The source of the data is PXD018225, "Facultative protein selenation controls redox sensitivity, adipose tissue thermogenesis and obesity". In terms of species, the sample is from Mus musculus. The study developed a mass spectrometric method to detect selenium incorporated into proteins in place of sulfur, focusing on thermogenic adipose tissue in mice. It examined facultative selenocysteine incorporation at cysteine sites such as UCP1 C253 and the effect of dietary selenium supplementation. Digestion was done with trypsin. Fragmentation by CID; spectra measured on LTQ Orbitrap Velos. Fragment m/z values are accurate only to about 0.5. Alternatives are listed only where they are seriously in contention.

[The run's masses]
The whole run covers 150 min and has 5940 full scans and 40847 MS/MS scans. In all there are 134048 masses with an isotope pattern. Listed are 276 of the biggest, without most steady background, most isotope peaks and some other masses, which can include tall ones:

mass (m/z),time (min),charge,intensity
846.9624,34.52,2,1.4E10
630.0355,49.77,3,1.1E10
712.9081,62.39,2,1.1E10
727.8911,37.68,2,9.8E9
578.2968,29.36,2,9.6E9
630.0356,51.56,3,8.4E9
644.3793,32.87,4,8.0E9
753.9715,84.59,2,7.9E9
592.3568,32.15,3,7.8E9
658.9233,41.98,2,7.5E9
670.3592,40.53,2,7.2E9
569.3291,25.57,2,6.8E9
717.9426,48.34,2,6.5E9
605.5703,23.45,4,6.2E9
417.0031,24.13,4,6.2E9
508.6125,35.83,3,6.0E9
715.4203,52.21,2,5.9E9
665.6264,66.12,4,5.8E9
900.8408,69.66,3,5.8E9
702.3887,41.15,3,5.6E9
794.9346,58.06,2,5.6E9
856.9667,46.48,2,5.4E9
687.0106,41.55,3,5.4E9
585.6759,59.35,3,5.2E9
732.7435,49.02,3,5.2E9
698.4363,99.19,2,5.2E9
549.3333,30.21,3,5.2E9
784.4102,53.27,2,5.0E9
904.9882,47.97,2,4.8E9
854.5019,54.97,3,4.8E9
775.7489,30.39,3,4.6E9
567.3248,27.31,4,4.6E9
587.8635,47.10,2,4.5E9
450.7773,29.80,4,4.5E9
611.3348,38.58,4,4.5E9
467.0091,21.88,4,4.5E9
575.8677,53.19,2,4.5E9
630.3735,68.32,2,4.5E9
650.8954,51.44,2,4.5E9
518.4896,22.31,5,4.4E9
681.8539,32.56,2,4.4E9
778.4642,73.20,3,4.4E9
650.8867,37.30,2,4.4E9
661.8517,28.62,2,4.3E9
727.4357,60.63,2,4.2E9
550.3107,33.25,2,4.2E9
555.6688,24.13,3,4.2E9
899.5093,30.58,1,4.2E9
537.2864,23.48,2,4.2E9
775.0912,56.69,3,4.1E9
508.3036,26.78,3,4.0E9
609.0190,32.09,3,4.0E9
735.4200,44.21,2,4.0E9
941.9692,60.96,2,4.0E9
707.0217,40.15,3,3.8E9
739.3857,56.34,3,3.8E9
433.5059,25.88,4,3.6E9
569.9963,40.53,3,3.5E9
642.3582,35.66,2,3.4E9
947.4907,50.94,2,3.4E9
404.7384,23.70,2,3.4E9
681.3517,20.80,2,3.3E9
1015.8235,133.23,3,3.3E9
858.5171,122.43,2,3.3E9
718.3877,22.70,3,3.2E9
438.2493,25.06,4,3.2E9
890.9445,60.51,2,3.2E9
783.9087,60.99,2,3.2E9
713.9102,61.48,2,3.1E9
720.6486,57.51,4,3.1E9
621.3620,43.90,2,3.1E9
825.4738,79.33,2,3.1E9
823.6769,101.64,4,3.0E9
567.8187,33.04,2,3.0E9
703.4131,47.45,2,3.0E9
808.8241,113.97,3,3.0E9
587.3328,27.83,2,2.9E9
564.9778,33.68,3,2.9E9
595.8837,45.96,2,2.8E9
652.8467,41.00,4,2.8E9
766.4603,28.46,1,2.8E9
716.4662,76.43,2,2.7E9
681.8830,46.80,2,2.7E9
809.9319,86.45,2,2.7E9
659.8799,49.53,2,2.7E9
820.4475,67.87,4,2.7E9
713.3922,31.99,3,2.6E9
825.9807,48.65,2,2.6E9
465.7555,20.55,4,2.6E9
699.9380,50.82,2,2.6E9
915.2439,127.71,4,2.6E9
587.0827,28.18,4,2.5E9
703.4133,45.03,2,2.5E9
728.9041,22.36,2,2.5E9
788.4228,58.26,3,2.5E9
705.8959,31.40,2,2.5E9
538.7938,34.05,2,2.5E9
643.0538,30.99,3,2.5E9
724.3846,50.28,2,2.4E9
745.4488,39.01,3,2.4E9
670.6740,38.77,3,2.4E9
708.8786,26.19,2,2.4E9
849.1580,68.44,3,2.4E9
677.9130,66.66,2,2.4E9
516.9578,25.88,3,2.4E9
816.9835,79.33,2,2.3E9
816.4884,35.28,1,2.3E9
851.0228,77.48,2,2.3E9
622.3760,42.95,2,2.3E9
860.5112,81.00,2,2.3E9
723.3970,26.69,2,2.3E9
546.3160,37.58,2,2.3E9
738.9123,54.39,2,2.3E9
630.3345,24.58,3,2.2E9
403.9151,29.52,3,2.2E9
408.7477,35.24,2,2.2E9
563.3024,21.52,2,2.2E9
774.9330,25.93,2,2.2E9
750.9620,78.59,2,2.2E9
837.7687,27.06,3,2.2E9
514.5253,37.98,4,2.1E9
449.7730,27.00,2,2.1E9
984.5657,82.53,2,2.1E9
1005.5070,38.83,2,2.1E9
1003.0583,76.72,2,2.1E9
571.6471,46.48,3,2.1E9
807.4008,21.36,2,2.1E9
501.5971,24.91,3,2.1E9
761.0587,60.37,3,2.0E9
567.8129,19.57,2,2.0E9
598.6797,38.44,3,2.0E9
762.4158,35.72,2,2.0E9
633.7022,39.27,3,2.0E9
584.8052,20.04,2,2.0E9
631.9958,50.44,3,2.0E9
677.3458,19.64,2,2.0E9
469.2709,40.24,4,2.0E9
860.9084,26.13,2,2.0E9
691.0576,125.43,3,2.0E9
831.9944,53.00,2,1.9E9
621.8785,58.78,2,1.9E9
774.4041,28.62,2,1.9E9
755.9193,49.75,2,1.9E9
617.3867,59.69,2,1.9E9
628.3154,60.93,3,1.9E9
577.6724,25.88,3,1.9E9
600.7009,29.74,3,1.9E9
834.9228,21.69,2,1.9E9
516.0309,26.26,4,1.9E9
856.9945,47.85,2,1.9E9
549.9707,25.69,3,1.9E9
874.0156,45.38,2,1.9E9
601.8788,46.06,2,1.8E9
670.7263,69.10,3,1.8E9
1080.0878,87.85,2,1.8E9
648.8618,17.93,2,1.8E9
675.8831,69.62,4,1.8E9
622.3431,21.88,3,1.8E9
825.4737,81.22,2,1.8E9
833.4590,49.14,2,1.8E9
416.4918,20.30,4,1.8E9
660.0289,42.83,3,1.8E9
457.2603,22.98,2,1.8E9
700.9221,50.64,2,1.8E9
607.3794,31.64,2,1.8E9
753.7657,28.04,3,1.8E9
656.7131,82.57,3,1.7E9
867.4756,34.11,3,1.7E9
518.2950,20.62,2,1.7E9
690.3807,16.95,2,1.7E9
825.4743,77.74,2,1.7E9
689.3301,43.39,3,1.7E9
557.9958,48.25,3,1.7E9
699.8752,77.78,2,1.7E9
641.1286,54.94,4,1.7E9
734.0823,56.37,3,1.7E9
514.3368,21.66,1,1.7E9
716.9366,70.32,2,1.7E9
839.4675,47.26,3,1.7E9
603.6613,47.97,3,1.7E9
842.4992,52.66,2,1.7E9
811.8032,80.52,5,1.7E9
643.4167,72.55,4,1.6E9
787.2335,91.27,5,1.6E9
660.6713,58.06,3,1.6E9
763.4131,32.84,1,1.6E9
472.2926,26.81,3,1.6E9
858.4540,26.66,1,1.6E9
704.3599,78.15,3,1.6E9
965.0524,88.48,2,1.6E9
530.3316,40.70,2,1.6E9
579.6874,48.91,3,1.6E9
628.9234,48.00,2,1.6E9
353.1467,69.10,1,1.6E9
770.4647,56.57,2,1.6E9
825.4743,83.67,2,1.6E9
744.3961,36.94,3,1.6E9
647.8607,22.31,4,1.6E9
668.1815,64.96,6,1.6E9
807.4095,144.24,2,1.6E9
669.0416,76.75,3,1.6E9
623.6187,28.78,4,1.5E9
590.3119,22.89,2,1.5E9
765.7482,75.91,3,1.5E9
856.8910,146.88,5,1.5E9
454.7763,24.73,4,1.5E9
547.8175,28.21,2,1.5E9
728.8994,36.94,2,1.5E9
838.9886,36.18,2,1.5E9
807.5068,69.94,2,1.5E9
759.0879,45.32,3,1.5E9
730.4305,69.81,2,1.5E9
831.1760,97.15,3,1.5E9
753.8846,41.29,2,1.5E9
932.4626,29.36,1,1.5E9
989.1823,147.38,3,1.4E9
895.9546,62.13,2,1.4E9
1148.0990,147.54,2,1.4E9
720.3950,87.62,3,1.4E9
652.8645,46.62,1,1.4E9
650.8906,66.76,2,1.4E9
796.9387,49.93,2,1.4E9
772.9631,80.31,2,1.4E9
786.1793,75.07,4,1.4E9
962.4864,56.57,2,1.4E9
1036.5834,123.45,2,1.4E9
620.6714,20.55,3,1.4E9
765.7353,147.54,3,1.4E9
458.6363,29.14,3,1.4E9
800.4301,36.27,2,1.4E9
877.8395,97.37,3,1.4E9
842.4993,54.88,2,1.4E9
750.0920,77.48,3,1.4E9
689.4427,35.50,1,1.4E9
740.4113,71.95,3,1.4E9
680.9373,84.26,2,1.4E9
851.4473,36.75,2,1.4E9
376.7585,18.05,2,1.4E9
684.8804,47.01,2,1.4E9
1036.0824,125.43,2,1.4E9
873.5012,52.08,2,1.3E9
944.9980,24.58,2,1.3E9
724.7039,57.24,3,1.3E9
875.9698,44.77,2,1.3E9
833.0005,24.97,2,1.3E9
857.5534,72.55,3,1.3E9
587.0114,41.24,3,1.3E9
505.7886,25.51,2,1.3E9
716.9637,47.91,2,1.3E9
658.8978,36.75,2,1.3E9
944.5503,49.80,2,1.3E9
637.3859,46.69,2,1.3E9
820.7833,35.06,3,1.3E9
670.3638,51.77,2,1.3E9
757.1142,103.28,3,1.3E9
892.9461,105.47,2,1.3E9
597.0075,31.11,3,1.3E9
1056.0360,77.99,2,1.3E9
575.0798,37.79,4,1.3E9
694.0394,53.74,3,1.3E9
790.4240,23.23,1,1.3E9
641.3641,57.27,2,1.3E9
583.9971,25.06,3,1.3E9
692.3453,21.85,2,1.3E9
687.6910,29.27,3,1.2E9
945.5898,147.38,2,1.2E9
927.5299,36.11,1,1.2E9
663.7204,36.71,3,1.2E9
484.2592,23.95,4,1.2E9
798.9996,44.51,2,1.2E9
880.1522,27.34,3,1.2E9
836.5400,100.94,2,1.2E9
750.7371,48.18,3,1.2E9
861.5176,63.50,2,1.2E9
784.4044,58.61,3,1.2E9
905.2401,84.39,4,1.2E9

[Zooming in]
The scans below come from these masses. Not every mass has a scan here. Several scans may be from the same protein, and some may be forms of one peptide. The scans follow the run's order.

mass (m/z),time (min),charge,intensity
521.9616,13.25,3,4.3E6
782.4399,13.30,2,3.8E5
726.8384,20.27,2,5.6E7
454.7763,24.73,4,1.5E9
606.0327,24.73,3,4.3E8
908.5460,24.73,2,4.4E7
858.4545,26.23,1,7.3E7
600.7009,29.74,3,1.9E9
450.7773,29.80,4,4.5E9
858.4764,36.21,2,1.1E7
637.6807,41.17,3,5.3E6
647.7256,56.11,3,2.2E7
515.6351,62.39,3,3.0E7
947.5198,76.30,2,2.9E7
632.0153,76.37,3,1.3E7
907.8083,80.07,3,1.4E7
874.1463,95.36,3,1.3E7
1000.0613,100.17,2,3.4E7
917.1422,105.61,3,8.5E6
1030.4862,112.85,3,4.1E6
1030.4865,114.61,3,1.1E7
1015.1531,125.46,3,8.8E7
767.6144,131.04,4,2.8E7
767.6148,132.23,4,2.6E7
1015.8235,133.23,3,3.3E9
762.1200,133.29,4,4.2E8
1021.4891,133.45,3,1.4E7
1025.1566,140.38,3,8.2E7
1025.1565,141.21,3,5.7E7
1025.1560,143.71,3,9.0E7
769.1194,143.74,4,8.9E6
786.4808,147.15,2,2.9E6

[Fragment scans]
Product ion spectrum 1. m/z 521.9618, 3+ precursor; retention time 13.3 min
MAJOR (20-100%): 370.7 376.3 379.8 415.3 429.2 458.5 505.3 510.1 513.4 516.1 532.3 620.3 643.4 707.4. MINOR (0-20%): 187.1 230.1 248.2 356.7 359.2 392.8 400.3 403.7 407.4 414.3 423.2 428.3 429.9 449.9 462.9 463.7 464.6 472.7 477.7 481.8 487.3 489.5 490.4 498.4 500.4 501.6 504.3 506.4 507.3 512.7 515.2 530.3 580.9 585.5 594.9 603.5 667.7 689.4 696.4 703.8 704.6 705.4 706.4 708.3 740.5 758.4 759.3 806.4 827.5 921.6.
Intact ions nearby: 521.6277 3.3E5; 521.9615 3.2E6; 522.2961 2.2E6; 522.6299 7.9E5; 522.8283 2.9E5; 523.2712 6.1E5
Best match: EVGK(+229.16)DVSDEK(+229.16), 99%
Protein: Citrate synthase, mitochondrial (Cs, Q9CZU6)
Peak labels:
b5-H2O++	370.7
y1+	376.3
b5++	379.8
y5++	403.7
b6++	429.2
b7-H2O++	463.7
b7++	472.7
y2-H2O+	487.3
y2+	505.3
y2+ isotope	506.4
parent-H2O+++	516.1
b8++	530.3
b9++	594.9
y3+	620.3
b4+	643.4
y4-H2O+	689.4
y4+	707.4
y4+ isotope	708.3
b5-H2O+	740.5
b5+	758.4
b5+ isotope	759.3
y5+	806.4
y6+	921.6

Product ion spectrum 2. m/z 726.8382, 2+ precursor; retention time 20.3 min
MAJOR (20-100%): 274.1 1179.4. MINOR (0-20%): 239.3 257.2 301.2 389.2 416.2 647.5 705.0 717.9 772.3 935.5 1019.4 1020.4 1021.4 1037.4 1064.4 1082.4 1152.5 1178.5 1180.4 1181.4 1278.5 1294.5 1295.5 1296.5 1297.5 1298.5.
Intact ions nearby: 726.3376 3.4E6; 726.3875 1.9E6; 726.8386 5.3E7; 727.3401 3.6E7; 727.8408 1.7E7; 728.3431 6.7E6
Best match: (+229.16)-ADQC(+125.05)YEDVR, 99%
Protein: Coronin-1A (Coro1a, O89053)
Peak labels:
y2+	274.1
y3+	389.2
b2+	416.2
parent-H2O++	717.9
b4+	772.3
b5+	935.5
y7-H2O+	1019.4
y7-NH3+	1020.4
y7-NH3+ isotope	1021.4
y7+	1037.4
b6+	1064.4
y8+	1152.5
b7+	1179.4
b7+ isotope	1180.4
b8+	1278.5

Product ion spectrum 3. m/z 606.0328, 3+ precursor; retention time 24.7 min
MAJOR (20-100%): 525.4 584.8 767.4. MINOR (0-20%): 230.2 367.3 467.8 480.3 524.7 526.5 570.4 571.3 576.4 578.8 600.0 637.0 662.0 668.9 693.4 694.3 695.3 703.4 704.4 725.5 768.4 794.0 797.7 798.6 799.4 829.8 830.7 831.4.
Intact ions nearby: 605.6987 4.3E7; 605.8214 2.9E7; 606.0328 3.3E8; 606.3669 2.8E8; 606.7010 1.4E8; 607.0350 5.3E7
Best match: (+229.16)-HLPK(+229.16)DPM(+15.99)FK(+229.16), 99%
Protein: Citrate synthase, mitochondrial (Cs, Q9CZU6)
Peak labels:
b1+	367.3
b2+	480.3
b5++	525.4
y7++	668.9
y8++	725.5
y4+	767.4
y4+ isotope	768.4

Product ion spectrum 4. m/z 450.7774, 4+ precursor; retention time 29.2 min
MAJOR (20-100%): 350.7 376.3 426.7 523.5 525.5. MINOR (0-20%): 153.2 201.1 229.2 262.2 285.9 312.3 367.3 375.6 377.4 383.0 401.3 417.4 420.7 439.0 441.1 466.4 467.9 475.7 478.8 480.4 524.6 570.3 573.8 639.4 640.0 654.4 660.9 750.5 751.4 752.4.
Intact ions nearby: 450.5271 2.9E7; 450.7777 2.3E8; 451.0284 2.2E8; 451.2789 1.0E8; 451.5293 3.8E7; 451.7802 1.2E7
Against scan 3, the neutral mass is about 16.00 Da lighter. The peaks in common include scan 3's b1+, b2+ and b5++. Shifted by that mass: scan 3's y4+ to 751.4.
Best match: (+229.16)-HLPK(+229.16)DPMFK(+229.16), 99%
Protein: Citrate synthase, mitochondrial (Cs, Q9CZU6)
Peak labels:
y2++	262.2
b5+++	350.7
b1+	367.3
y1+	376.3
y1+ isotope	377.4
b6+++	383.0
b7+++	426.7
b2+	480.4
y2+	523.5
y2+ isotope	524.6
b5++	525.5
b7++	639.4
y3+	654.4
y4+	751.4
y4+ isotope	752.4

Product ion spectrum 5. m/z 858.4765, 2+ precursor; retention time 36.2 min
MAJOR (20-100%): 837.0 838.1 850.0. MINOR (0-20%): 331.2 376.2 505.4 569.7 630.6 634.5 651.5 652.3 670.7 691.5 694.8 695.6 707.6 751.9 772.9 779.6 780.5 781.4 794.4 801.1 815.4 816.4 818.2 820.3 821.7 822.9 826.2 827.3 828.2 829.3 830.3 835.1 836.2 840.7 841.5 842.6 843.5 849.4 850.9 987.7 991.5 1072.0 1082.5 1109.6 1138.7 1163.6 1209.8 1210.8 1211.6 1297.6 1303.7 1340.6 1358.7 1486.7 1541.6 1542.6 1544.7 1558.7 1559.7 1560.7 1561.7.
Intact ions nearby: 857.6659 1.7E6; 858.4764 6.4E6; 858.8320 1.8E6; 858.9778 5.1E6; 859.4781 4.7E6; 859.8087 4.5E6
Best match: unassigned

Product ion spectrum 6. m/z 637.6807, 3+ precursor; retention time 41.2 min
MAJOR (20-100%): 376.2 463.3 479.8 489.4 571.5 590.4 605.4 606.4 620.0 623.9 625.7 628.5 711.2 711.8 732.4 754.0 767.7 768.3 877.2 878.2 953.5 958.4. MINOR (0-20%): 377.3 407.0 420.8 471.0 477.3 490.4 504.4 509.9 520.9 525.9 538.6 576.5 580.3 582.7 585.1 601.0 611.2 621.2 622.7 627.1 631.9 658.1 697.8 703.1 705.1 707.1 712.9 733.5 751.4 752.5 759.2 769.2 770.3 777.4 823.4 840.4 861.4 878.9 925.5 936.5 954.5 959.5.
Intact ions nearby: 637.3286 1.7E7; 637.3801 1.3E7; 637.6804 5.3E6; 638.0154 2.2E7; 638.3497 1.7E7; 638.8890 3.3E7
Best match: (+229.16)-FRGYSIPEC(+125.05)QK(+229.16), 99%
Protein: Citrate synthase, mitochondrial (Cs, Q9CZU6)
Peak labels:
y1+	376.2
b5++	420.8
b6++	477.3
y5++	479.8
y2+	504.4
b7++	525.9
b3+	590.4
parent-H2O+++	631.9
y3+	732.4
y3+ isotope	733.5
b10++ or y10++	768.3
b5+	840.4
y4+	861.4
b6+	953.5
b6+ isotope	954.5
y5+	958.4
y5+ isotope	959.5

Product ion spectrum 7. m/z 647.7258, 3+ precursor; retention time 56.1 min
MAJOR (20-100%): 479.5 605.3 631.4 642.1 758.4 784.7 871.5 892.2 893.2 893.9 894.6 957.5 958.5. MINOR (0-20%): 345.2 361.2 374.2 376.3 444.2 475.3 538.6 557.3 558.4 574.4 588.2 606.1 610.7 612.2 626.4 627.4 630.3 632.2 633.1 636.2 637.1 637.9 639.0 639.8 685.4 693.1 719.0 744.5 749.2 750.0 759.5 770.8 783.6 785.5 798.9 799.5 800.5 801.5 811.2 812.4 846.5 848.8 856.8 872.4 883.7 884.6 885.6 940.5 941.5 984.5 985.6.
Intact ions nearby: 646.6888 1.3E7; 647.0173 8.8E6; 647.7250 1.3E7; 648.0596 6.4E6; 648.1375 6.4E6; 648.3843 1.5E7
Best match: (+229.16)-DVLSNLIPK(+229.16)EQAR, 99%
Protein: Citrate synthase, mitochondrial (Cs, Q9CZU6)
Peak labels:
b1+	345.2
y3+	374.2
b2+	444.2
y6++	479.5
b3+	557.3
b3+ isotope	558.4
b4-H2O+	626.4
y10++	693.1
b5+	758.4
b5+ isotope	759.5
b10++	784.7
y12++	798.9
b11++	848.8
b6+	871.5
b6+ isotope	872.4
y6+	957.5
y6+ isotope	958.5
b7+	984.5
b7+ isotope	985.6

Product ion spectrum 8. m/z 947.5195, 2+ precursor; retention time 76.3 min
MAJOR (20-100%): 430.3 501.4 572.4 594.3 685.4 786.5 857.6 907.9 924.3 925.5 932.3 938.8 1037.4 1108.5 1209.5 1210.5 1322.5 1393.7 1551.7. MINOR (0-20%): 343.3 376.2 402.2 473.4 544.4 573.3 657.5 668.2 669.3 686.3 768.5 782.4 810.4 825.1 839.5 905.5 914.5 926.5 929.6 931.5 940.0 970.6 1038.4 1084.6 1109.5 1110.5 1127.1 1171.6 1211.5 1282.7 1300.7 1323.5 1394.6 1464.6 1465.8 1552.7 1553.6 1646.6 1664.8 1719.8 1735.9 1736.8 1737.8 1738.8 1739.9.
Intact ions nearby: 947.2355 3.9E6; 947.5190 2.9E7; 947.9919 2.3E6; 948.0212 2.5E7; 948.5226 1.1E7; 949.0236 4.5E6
Best match: (+229.16)-LSAAITALNSESNFAR, 99%
Protein: Citrate synthase, mitochondrial (Cs, Q9CZU6)
Peak labels:
b1+	343.3
y3-NH3+	376.2
a2+	402.2
b2+	430.3
a3+	473.4
b3+	501.4
a4+	544.4
b4+	572.4
b4+ isotope	573.3
y5+	594.3
a5+	657.5
b5+	685.4
b5+ isotope	686.3
b6-H2O+	768.5
b6+	786.5
y7+	810.4
b7-H2O+	839.5
b7+	857.6
y8+	924.3
parent-H2O++	938.8
b8+	970.6
y9+	1037.4
y9+ isotope	1038.4
b9+	1084.6
y10+	1108.5
y10+ isotope	1109.5
b10+	1171.6
y11+	1209.5
y11+ isotope	1210.5
b11-H2O+	1282.7
b11+	1300.7
y12+	1322.5
y12+ isotope	1323.5
y13+	1393.7
y13+ isotope	1394.6
y14+	1464.6
y14+ isotope	1465.8
y15+	1551.7
y15+ isotope	1552.7
b15+	1719.8

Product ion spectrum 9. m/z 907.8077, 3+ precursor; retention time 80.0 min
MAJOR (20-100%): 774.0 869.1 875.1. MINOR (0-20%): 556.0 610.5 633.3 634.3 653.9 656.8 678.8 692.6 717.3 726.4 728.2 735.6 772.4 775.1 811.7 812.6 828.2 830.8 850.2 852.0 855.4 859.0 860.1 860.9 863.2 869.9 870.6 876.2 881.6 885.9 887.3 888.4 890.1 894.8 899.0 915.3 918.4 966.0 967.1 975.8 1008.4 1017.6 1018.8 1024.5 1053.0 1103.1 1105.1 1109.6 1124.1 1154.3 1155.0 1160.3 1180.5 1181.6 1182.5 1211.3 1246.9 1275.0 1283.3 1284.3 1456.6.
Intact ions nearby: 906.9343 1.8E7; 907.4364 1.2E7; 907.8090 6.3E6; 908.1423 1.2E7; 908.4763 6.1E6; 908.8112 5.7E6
Best match: (+229.16)-ALGGEDDLAK(+229.16)REDEFVDLGDV, 90%
Protein: Myotubularin-related protein 12 (Mtmr12, Q80TA6)
Peak labels:
b13+++	610.5
b16+++	735.6
b6+	772.4
b17+++	774.0
b18+++	811.7
b20+++	869.1
b7+	887.3
b7+ isotope	888.4
y14++	918.4
y9+	1008.4
b15++	1053.0
b17++	1160.3
y20++	1211.3

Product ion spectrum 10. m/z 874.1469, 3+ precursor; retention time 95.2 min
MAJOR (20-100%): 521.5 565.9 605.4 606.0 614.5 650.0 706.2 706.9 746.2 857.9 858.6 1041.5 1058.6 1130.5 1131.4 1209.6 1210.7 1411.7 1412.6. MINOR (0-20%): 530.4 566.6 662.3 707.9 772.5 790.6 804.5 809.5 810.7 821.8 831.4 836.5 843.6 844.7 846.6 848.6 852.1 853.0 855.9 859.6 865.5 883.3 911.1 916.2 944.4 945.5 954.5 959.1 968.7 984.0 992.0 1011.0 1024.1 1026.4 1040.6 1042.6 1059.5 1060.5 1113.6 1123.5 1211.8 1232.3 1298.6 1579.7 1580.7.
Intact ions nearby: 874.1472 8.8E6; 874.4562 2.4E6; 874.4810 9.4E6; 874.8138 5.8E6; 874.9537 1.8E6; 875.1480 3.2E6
Best match: (+229.16)-MPDEPMEAPALPAPTAPIVSK(+229.16), 99%
Protein: Bromodomain-containing protein 3 (Brd3, Q8K2F0)
Peak labels:
y8++	521.5
y10++	605.4
b10++	650.0
b11++	706.2
y13++	746.2
y5+	772.5
b13++	790.6
y6+	843.6
b16-H2O++	916.2
y8+	1041.5
y8+ isotope	1042.6
b20++	1123.5
b8+	1130.5
b8+ isotope	1131.4
y10+	1209.6
y10+ isotope	1210.7
b10+	1298.6
b11+	1411.7
b11+ isotope	1412.6

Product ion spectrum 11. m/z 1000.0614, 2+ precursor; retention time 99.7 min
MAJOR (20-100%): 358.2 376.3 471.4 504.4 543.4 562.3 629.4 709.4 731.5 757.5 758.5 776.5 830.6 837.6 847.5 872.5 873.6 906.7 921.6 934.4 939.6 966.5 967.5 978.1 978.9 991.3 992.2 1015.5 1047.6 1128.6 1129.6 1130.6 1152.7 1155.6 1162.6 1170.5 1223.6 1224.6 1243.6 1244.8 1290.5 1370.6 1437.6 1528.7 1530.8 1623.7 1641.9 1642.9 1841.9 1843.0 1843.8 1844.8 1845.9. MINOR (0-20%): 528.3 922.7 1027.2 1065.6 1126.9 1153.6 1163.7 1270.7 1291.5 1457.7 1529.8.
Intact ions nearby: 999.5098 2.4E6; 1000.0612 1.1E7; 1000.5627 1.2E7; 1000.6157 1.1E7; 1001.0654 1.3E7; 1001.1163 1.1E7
Best match: (+229.16)-QIGTFASVEQFWK(+229.16), 99%
Protein: Eukaryotic translation initiation factor 4E type 2 (Eif4e2, Q8BMB3)
Peak labels:
b1+	358.2
y1+	376.3
b2+	471.4
b3+	528.3
y2+	562.3
b4+	629.4
y3+	709.4
b5+	776.5
y4+	837.6
b6+	847.5
b7+	934.4
y5+	966.5
y5+ isotope	967.5
parent-H2O++	991.3
b8-H2O+	1015.5
y6-H2O+	1047.6
y6+	1065.6
y7+	1152.7
y7+ isotope	1153.6
b9+	1162.6
b9+ isotope	1163.7
y8+	1223.6
y8+ isotope	1224.6
y9+	1370.6
b11+	1437.6
y11+	1528.7
y11+ isotope	1529.8
b12+	1623.7
y12+	1641.9
y12+ isotope	1642.9

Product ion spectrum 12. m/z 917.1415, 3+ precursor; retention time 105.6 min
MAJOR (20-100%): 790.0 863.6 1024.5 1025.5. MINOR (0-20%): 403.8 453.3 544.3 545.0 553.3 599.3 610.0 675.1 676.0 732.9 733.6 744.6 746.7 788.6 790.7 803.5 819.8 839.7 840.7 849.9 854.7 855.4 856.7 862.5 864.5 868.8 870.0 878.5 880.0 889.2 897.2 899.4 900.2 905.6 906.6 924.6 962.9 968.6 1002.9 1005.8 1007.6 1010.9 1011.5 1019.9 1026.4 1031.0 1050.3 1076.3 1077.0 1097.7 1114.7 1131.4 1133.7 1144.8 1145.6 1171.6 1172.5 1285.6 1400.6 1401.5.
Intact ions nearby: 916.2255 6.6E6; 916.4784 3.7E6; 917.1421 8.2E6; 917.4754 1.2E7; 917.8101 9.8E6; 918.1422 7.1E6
Best match: (+229.16)-AALPSHVVTMLDNFPTNLHPMSQ, 99%
Protein: Citrate synthase, mitochondrial (Cs, Q9CZU6)
Peak labels:
b6++	403.8
b7++	453.3
b9++	553.3
y5+	599.3
b12++	732.9
b13++	790.0
b14-H2O++	854.7
b14++	863.6
b7+	905.6
b7+ isotope	906.6
y9+	1024.5
y9+ isotope	1025.5
b18++	1076.3
b19++	1144.8
y10+	1171.6
y10+ isotope	1172.5
y11+	1285.6
y12+	1400.6

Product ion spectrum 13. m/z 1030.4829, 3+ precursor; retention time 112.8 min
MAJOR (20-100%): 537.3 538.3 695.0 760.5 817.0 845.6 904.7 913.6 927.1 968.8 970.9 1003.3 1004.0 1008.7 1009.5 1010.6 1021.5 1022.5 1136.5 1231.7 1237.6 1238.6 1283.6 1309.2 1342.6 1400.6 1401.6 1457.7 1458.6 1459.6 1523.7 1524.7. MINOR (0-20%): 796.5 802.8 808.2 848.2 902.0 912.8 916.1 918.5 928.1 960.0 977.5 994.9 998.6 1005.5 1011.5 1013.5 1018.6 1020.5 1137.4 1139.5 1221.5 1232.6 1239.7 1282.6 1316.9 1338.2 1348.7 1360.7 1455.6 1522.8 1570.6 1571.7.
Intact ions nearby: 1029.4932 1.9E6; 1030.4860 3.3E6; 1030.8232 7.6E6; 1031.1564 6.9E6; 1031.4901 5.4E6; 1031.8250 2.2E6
Best match: (+229.16)-LDWS(+27.99)HNFTNM(+15.99)LGYTDPQFTELMR, 65% / (+229.16)-LDWSHNFT(+27.99)NM(+15.99)LGYTDPQFTELMR, 15%
The fragments leave the site open.
Protein: Citrate synthase, mitochondrial (Cs, Q9CZU6), if the peptide is right
Peak labels (top candidate):
b10++	760.5
y6+	796.5
b11++	817.0
b12++	845.6
b13++	927.1
b14++	977.5
y8+	1021.5
y8+ isotope	1022.5
y9+	1136.5
y9+ isotope	1137.4
b18++	1221.5
y10+	1237.6
y10+ isotope	1238.6
y21++	1316.9
y11+	1400.6
y11+ isotope	1401.6
y12+	1457.7
b22++	1458.6
y13+	1570.6
y13+ isotope	1571.7

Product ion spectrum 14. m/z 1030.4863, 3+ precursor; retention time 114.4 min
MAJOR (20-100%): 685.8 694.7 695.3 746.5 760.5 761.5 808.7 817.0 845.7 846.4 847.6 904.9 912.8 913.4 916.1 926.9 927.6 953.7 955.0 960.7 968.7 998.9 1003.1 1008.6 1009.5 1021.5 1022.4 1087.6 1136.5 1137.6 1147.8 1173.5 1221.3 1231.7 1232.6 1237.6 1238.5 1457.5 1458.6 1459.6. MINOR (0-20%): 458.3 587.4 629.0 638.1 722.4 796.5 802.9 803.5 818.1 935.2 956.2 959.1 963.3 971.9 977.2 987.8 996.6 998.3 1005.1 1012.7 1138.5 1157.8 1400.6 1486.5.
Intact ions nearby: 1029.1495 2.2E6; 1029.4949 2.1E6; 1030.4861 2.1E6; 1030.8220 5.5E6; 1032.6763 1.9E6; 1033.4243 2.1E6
Best match: (+229.16)-LDW(+15.99)S(+27.99)HNFTNMLGYTDPQFTELMR, 45% / (+229.16)-LDWS(+27.99)HNFTNM(+15.99)LGYTDPQFTELMR, 20% / (+229.16)-LDWS(+27.99)H(+15.99)NFTNMLGYTDPQFTELMR, 10% / (+229.16)-LDWSHNFT(+27.99)NM(+15.99)LGYTDPQFTELMR, 10%
The fragments leave the site open.
Protein: Citrate synthase, mitochondrial (Cs, Q9CZU6)
Peak labels (top candidate):
b2+	458.3
b7++	587.4
b8++	638.1
b9++	694.7
b10++	760.5
y6+	796.5
b11++	817.0
b12++	845.7
b13++	926.9
y16++	959.1
b14++	977.2
y8+	1021.5
y8+ isotope	1022.4
y9+	1136.5
y9+ isotope	1137.6
b17++	1147.8
y19++	1157.8
b7+	1173.5
b18++	1221.3
y10+	1237.6
y10+ isotope	1238.5
y11+	1400.6
y12+	1457.5
b22++	1458.6

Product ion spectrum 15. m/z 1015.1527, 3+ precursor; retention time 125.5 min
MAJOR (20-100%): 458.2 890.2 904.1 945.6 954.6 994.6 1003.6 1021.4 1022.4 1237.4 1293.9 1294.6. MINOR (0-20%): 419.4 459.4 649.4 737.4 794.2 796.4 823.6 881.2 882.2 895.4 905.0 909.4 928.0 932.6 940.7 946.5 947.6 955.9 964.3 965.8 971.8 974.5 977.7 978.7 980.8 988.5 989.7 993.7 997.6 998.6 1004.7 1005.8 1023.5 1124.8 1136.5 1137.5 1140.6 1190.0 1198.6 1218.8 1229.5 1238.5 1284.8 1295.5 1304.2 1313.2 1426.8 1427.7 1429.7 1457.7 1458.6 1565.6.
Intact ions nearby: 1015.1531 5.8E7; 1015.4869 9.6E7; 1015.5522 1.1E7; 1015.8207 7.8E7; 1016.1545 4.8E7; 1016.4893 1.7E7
Best match: (+229.16)-LDWS(-18.01)HNFTNM(+15.99)LGYTDPQFTELMR, 25% / (+229.16)-LDWSHNFT(-18.01)NM(+15.99)LGYTDPQFTELMR, 10%
The fragments leave the site open.
Protein: Citrate synthase, mitochondrial (Cs, Q9CZU6), if the peptide is right
Peak labels (top candidate):
y3+	419.4
b2+	458.2
b2+ isotope	459.4
y5+	649.4
b10++	737.4
y6+	796.4
b13++	904.1
b14-H2O++	945.6
b14++	954.6
b6+	964.3
y8+	1021.4
y8+ isotope	1022.4
b17++	1124.8
y9+	1136.5
y10+	1237.4
y10+ isotope	1238.5
y21++	1293.9
b20-H2O++	1304.2
b20++	1313.2
y12+	1457.7
y12+ isotope	1458.6

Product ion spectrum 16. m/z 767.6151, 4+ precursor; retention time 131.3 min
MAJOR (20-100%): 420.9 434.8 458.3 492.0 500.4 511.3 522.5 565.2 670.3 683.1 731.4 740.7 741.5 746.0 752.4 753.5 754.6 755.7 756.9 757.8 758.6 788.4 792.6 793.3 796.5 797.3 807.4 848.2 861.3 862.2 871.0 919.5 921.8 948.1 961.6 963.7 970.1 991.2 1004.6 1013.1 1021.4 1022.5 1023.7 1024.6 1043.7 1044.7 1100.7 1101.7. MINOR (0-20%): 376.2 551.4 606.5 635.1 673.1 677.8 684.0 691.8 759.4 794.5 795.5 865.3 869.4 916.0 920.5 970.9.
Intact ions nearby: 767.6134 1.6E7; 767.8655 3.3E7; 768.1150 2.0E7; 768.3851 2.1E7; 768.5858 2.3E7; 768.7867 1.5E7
Best match: (+229.16)-LDWSHNFTNMLGYTDPQFTELMR plus a sodium ion in place of a proton (+21.982 Da), site not determined, 40%
Protein: Citrate synthase, mitochondrial (Cs, Q9CZU6), if the peptide is right
Peak labels:
b5++	434.8
b2+	458.3
b6++	492.0
y8++	511.3
b7++	565.2
b9++	673.1
b4+	731.4
y12++	740.7
y6+	796.5
y21+++	871.0
y15++	919.5
y16++	970.1
y8-NH3+	1004.6
y8+	1021.4
y8+ isotope	1022.5
y17++	1043.7
y18++	1100.7

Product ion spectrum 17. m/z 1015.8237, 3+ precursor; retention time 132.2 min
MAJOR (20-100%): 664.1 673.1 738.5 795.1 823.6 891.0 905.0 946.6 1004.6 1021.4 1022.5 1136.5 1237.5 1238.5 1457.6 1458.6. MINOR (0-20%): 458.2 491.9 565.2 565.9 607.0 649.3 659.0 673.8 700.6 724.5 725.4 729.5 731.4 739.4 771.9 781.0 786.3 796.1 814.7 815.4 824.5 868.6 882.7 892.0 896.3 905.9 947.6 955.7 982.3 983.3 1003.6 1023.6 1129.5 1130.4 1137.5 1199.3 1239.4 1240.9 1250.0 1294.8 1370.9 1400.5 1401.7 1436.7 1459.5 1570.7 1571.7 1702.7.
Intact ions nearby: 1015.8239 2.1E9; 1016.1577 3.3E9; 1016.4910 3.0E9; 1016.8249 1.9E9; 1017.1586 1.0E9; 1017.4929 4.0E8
Best match: (+229.16)-LDWSHNFTNMLGYTDPQFTELMR, 99%
Protein: Citrate synthase, mitochondrial (Cs, Q9CZU6)
Peak labels:
b2+	458.2
b6++	491.9
b7++	565.2
y5+	649.3
b9++	673.1
y11++	700.6
y12++	729.5
b4+	731.4
b10++	738.5
b11++	795.1
b12++	823.6
b13++	905.0
b14-H2O++	946.6
b14++	955.7
b6+	982.3
y8+	1021.4
y8+ isotope	1022.5
b7+	1129.5
b7+ isotope	1130.4
y9+	1136.5
y9+ isotope	1137.5
b18++	1199.3
y10+	1237.5
y10+ isotope	1238.5
b19++	1250.0
y21++	1294.8
y11+	1400.5
y11+ isotope	1401.7
y12+	1457.6
y12+ isotope	1458.6
y13+	1570.7
y13+ isotope	1571.7

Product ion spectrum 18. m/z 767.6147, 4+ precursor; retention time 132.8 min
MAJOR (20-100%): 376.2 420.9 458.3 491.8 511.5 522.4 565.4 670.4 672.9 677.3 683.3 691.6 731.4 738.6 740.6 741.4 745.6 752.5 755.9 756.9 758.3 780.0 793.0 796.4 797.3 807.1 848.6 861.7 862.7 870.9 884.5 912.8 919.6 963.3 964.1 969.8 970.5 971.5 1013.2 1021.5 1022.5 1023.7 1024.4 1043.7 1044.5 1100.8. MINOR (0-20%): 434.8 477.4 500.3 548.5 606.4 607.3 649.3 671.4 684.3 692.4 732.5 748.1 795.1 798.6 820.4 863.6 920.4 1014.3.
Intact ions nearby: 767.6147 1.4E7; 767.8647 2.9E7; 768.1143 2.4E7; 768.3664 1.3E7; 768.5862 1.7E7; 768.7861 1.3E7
Relative to scan 17, this peptide measures about 21.98 Da heavier. The peaks in common include scan 17's b4+, b6++, b7++, b9++, b10++, b11++, y5+ and y8+. Moved by the same mass, divided by the ion's charge: that scan's y12++ to 740.6.
Best match: (+229.16)-LDWSHNFTNMLGYTDPQFTELMR + a sodium ion in place of a proton (+21.982 Da) (site open), 90%
Protein: Citrate synthase, mitochondrial (Cs, Q9CZU6)
Peak labels:
b5++	434.8
b2+	458.3
b6++	491.8
y8++	511.5
y4+	548.5
b7++	565.4
y5+	649.3
b9++	672.9
b4+	731.4
b4+ isotope	732.5
b10++	738.6
y12++	740.6
y19+++	780.0
b11++	795.1
y6+	796.4
y13++	797.3
y21+++	870.9
y15++	919.6
y16++	969.8
y8+	1021.5
y8+ isotope	1022.5
b15++	1024.4
y17++	1043.7
y18++	1100.8

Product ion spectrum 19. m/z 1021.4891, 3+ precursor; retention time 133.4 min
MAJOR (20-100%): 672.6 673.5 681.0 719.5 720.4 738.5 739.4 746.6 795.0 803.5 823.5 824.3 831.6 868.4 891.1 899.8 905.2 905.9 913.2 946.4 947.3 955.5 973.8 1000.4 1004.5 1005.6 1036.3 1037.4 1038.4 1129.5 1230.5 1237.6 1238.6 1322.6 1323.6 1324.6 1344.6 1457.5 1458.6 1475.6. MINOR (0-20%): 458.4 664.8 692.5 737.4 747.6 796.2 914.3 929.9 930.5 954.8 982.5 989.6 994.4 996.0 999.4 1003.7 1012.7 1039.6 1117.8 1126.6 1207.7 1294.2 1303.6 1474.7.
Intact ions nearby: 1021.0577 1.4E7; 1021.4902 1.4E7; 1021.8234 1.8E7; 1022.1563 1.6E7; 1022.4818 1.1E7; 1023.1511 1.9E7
Best match: (+229.16)-LDWSHNFTNMLGYTDPQFTELM(+15.99)R selected as M+1, 60% / (+229.16)-LDWSHNFTNMLGYTDP(+15.99)Q(+0.98)FTELMR, 20% / (+229.16)-LDWSHNFTNMLGYTDPQ(+0.98)FTELM(+15.99)R, 5%
Protein: Citrate synthase, mitochondrial (Cs, Q9CZU6)
Peak labels (top candidate):
b2+	458.4
y12++	737.4
b10++	738.5
b11++	795.0
b12++	823.5
b5+	868.4
b13++	905.2
b14++	955.5
b6+	982.5
y8+	1037.4
b7+	1129.5
b8+	1230.5
b9+	1344.6
b10+	1475.6

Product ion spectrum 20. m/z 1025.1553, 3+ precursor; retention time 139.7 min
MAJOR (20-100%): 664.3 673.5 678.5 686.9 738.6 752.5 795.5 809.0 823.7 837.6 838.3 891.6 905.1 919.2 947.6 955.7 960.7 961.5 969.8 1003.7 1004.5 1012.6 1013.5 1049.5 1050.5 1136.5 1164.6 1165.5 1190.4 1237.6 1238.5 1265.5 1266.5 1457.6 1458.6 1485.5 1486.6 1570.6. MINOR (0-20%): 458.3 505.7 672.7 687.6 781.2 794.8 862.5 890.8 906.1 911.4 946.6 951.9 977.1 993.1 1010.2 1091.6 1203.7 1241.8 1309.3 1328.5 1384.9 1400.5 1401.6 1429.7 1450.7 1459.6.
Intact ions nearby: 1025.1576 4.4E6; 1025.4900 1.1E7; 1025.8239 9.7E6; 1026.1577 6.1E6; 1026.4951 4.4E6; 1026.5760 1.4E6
Best match: none found

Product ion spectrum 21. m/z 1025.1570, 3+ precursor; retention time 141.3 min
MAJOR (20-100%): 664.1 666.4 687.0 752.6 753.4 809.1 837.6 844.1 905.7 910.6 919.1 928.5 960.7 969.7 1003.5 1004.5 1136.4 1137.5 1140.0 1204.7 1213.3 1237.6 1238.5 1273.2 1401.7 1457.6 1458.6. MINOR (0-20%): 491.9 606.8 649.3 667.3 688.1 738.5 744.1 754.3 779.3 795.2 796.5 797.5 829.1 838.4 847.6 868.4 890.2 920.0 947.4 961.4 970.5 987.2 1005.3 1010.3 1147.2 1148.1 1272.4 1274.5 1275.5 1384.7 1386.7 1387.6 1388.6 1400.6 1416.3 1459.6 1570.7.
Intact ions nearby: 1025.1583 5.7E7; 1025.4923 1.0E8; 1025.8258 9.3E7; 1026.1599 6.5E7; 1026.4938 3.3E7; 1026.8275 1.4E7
Against scan 17, this peptide measures about 28.00 Da heavier. Shared peaks include that scan's b6++, y5+, y9+, y10+, y11+, y12+ and y13+. Moved by the same mass, divided by the ion's charge: that scan's b9++ to 687.0, b10++ to 752.6, b11++ to 809.1, b12++ to 837.6, b13++ to 919.1.
Best match: (+229.16)-LDWSHNFT(+27.99)NMLGYTDPQFTELMR, 65% / (+229.16)-LDWS(+27.99)HNFTNMLGYTDPQFTELMR, 20%
The fragments leave the site open.
Protein: Citrate synthase, mitochondrial (Cs, Q9CZU6)
Peak labels (top candidate):
b6++	491.9
y5+	649.3
b9++	687.0
b10++	752.6
y6-NH3+	779.3
y6+	796.5
b11++	809.1
b12++	837.6
b5+	868.4
b13++	919.1
b14-H2O++	960.7
b14++	969.7
y8-H2O+	1003.5
y8-NH3+	1004.5
y8-NH3+ isotope	1005.3
y9+	1136.4
b17++	1140.0
b18++	1213.3
y10+	1237.6
y10+ isotope	1238.5
b21++	1384.7
y11+	1400.6
y12+	1457.6
y12+ isotope	1458.6
y13+	1570.7

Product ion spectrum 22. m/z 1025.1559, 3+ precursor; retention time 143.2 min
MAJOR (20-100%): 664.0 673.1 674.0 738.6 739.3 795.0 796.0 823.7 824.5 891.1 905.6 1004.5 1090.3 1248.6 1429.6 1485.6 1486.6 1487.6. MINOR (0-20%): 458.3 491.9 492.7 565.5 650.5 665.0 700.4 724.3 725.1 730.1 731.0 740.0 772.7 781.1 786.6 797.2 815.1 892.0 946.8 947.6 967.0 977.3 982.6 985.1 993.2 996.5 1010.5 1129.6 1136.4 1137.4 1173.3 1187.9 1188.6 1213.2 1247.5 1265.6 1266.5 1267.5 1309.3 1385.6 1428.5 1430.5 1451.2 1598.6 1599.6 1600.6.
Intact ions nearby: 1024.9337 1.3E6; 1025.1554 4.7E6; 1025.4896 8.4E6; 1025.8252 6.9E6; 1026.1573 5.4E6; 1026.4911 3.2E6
Compared with scan 17, this peptide measures about 28.00 Da heavier. Shared peaks include scan 17's b6++, b7+, b7++, b9++, b10++, b11++, b12++ and y9+. Shifted by that mass, divided by the ion's charge: that scan's b18++ to 1213.2, y10+ to 1265.6, y11+ to 1428.5, y12+ to 1485.6, y13+ to 1598.6.
Best match: (+229.16)-LDWSHNFTNMLGYT(+27.99)DPQFTELMR, 85%
Protein: Citrate synthase, mitochondrial (Cs, Q9CZU6)
Peak labels:
b2+	458.3
b6++	491.9
b7++	565.5
b9++	673.1
b10++	738.6
b11++	795.0
b12++	823.7
b6+	982.6
b7+	1129.6
y9+	1136.4
y9+ isotope	1137.4
b18++	1213.2
y10-H2O+	1247.5
y10+	1265.6
y11+	1428.5
y12+	1485.6
y13+	1598.6

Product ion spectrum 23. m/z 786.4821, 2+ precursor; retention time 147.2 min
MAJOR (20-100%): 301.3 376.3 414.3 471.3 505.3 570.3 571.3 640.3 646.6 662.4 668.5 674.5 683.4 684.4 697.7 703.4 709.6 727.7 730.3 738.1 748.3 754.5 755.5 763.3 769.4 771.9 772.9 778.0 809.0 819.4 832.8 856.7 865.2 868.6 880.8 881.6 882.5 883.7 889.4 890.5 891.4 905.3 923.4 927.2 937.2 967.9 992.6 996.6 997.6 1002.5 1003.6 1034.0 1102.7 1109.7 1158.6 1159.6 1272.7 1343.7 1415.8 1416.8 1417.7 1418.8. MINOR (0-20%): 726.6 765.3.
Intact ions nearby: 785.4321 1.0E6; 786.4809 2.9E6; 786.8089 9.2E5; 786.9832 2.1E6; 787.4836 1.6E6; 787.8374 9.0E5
Best match: (+229.16)-ALGVLSQLIWSR, 45%
Protein: a variant or close relative of Citrate synthase, mitochondrial (Cs, Q9CZU6), if the peptide is right
Peak labels:
b1+	301.3
b2+	414.3
b3+	471.3
b4+	570.3
y5+	674.5
b5+	683.4
y7+	889.4
y8+	1002.5
y10+	1158.6

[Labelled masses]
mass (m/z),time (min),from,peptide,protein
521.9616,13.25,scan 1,EVGK(+229.16)DVSDEK(+229.16),Cs
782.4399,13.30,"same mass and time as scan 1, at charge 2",EVGK(+229.16)DVSDEK(+229.16),Cs
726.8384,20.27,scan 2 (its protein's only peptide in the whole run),(+229.16)-ADQC(+125.05)YEDVR,Coro1a (rests on one peptide)
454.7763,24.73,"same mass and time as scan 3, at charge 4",(+229.16)-HLPK(+229.16)DPM(+15.99)FK(+229.16),Cs
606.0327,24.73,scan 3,(+229.16)-HLPK(+229.16)DPM(+15.99)FK(+229.16),Cs
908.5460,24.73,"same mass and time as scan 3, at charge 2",(+229.16)-HLPK(+229.16)DPM(+15.99)FK(+229.16),Cs
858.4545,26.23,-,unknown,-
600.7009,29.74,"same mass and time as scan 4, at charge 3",(+229.16)-HLPK(+229.16)DPMFK(+229.16),Cs
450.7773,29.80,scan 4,(+229.16)-HLPK(+229.16)DPMFK(+229.16),Cs
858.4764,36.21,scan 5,unknown,-
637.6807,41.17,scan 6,(+229.16)-FRGYSIPEC(+125.05)QK(+229.16),Cs
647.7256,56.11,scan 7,(+229.16)-DVLSNLIPK(+229.16)EQAR,Cs
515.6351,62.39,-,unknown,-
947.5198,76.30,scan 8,(+229.16)-LSAAITALNSESNFAR,Cs
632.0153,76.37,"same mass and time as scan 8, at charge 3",(+229.16)-LSAAITALNSESNFAR,Cs
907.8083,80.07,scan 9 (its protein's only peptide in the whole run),(+229.16)-ALGGEDDLAK(+229.16)REDEFVDLGDV,Mtmr12 (rests on one peptide)
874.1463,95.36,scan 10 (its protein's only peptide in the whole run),(+229.16)-MPDEPMEAPALPAPTAPIVSK(+229.16),Brd3 (rests on one peptide)
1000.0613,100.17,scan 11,(+229.16)-QIGTFASVEQFWK(+229.16),Eif4e2
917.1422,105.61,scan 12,(+229.16)-AALPSHVVTMLDNFPTNLHPMSQ,Cs
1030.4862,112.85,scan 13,(+229.16)-LDWS(+27.99)HNFTNM(+15.99)LGYTDPQFTELMR (uncertain),"Cs, if the peptide is right"
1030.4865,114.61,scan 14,(+229.16)-LDW(+15.99)S(+27.99)HNFTNMLGYTDPQFTELMR (site uncertain),Cs
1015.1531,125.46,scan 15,(+229.16)-LDWS(-18.01)HNFTNM(+15.99)LGYTDPQFTELMR (only a guess),"Cs, if the peptide is right"
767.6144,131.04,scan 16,(+229.16)-LDWSHNFTNMLGYTDPQFTELMR with a sodium ion in place of a proton (+21.982 Da); the site is not settled (only a guess),"Cs, if the peptide is right"
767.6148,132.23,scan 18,(+229.16)-LDWSHNFTNMLGYTDPQFTELMR + a sodium ion in place of a proton (+21.982 Da) (site open),Cs
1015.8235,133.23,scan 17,(+229.16)-LDWSHNFTNMLGYTDPQFTELMR,Cs
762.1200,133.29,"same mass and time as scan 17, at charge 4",(+229.16)-LDWSHNFTNMLGYTDPQFTELMR,Cs
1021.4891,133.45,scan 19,(+229.16)-LDWSHNFTNMLGYTDPQFTELM(+15.99)R selected as M+1 (modification uncertain),Cs
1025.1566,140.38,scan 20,unknown,-
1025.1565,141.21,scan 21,(+229.16)-LDWSHNFT(+27.99)NMLGYTDPQFTELMR (site uncertain),Cs
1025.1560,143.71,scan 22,(+229.16)-LDWSHNFTNMLGYT(+27.99)DPQFTELMR,Cs
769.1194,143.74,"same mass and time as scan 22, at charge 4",(+229.16)-LDWSHNFTNMLGYT(+27.99)DPQFTELMR,Cs
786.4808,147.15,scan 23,(+229.16)-ALGVLSQLIWSR (only a guess),"a variant or close relative of Cs, if the peptide is right"

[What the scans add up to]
- Scans 1, 3, 4, 6, 7, 8, 12, 14, 17, 18, 19, 21 and 22: 7 peptides of Citrate synthase, mitochondrial (Cs, Q9CZU6). These scans cover residues 35-47, 93-103, 145-183, 234-256, 318-327 and 367-375 of its 464 residues. Scans 13, 15, 16 and 23 may belong here too.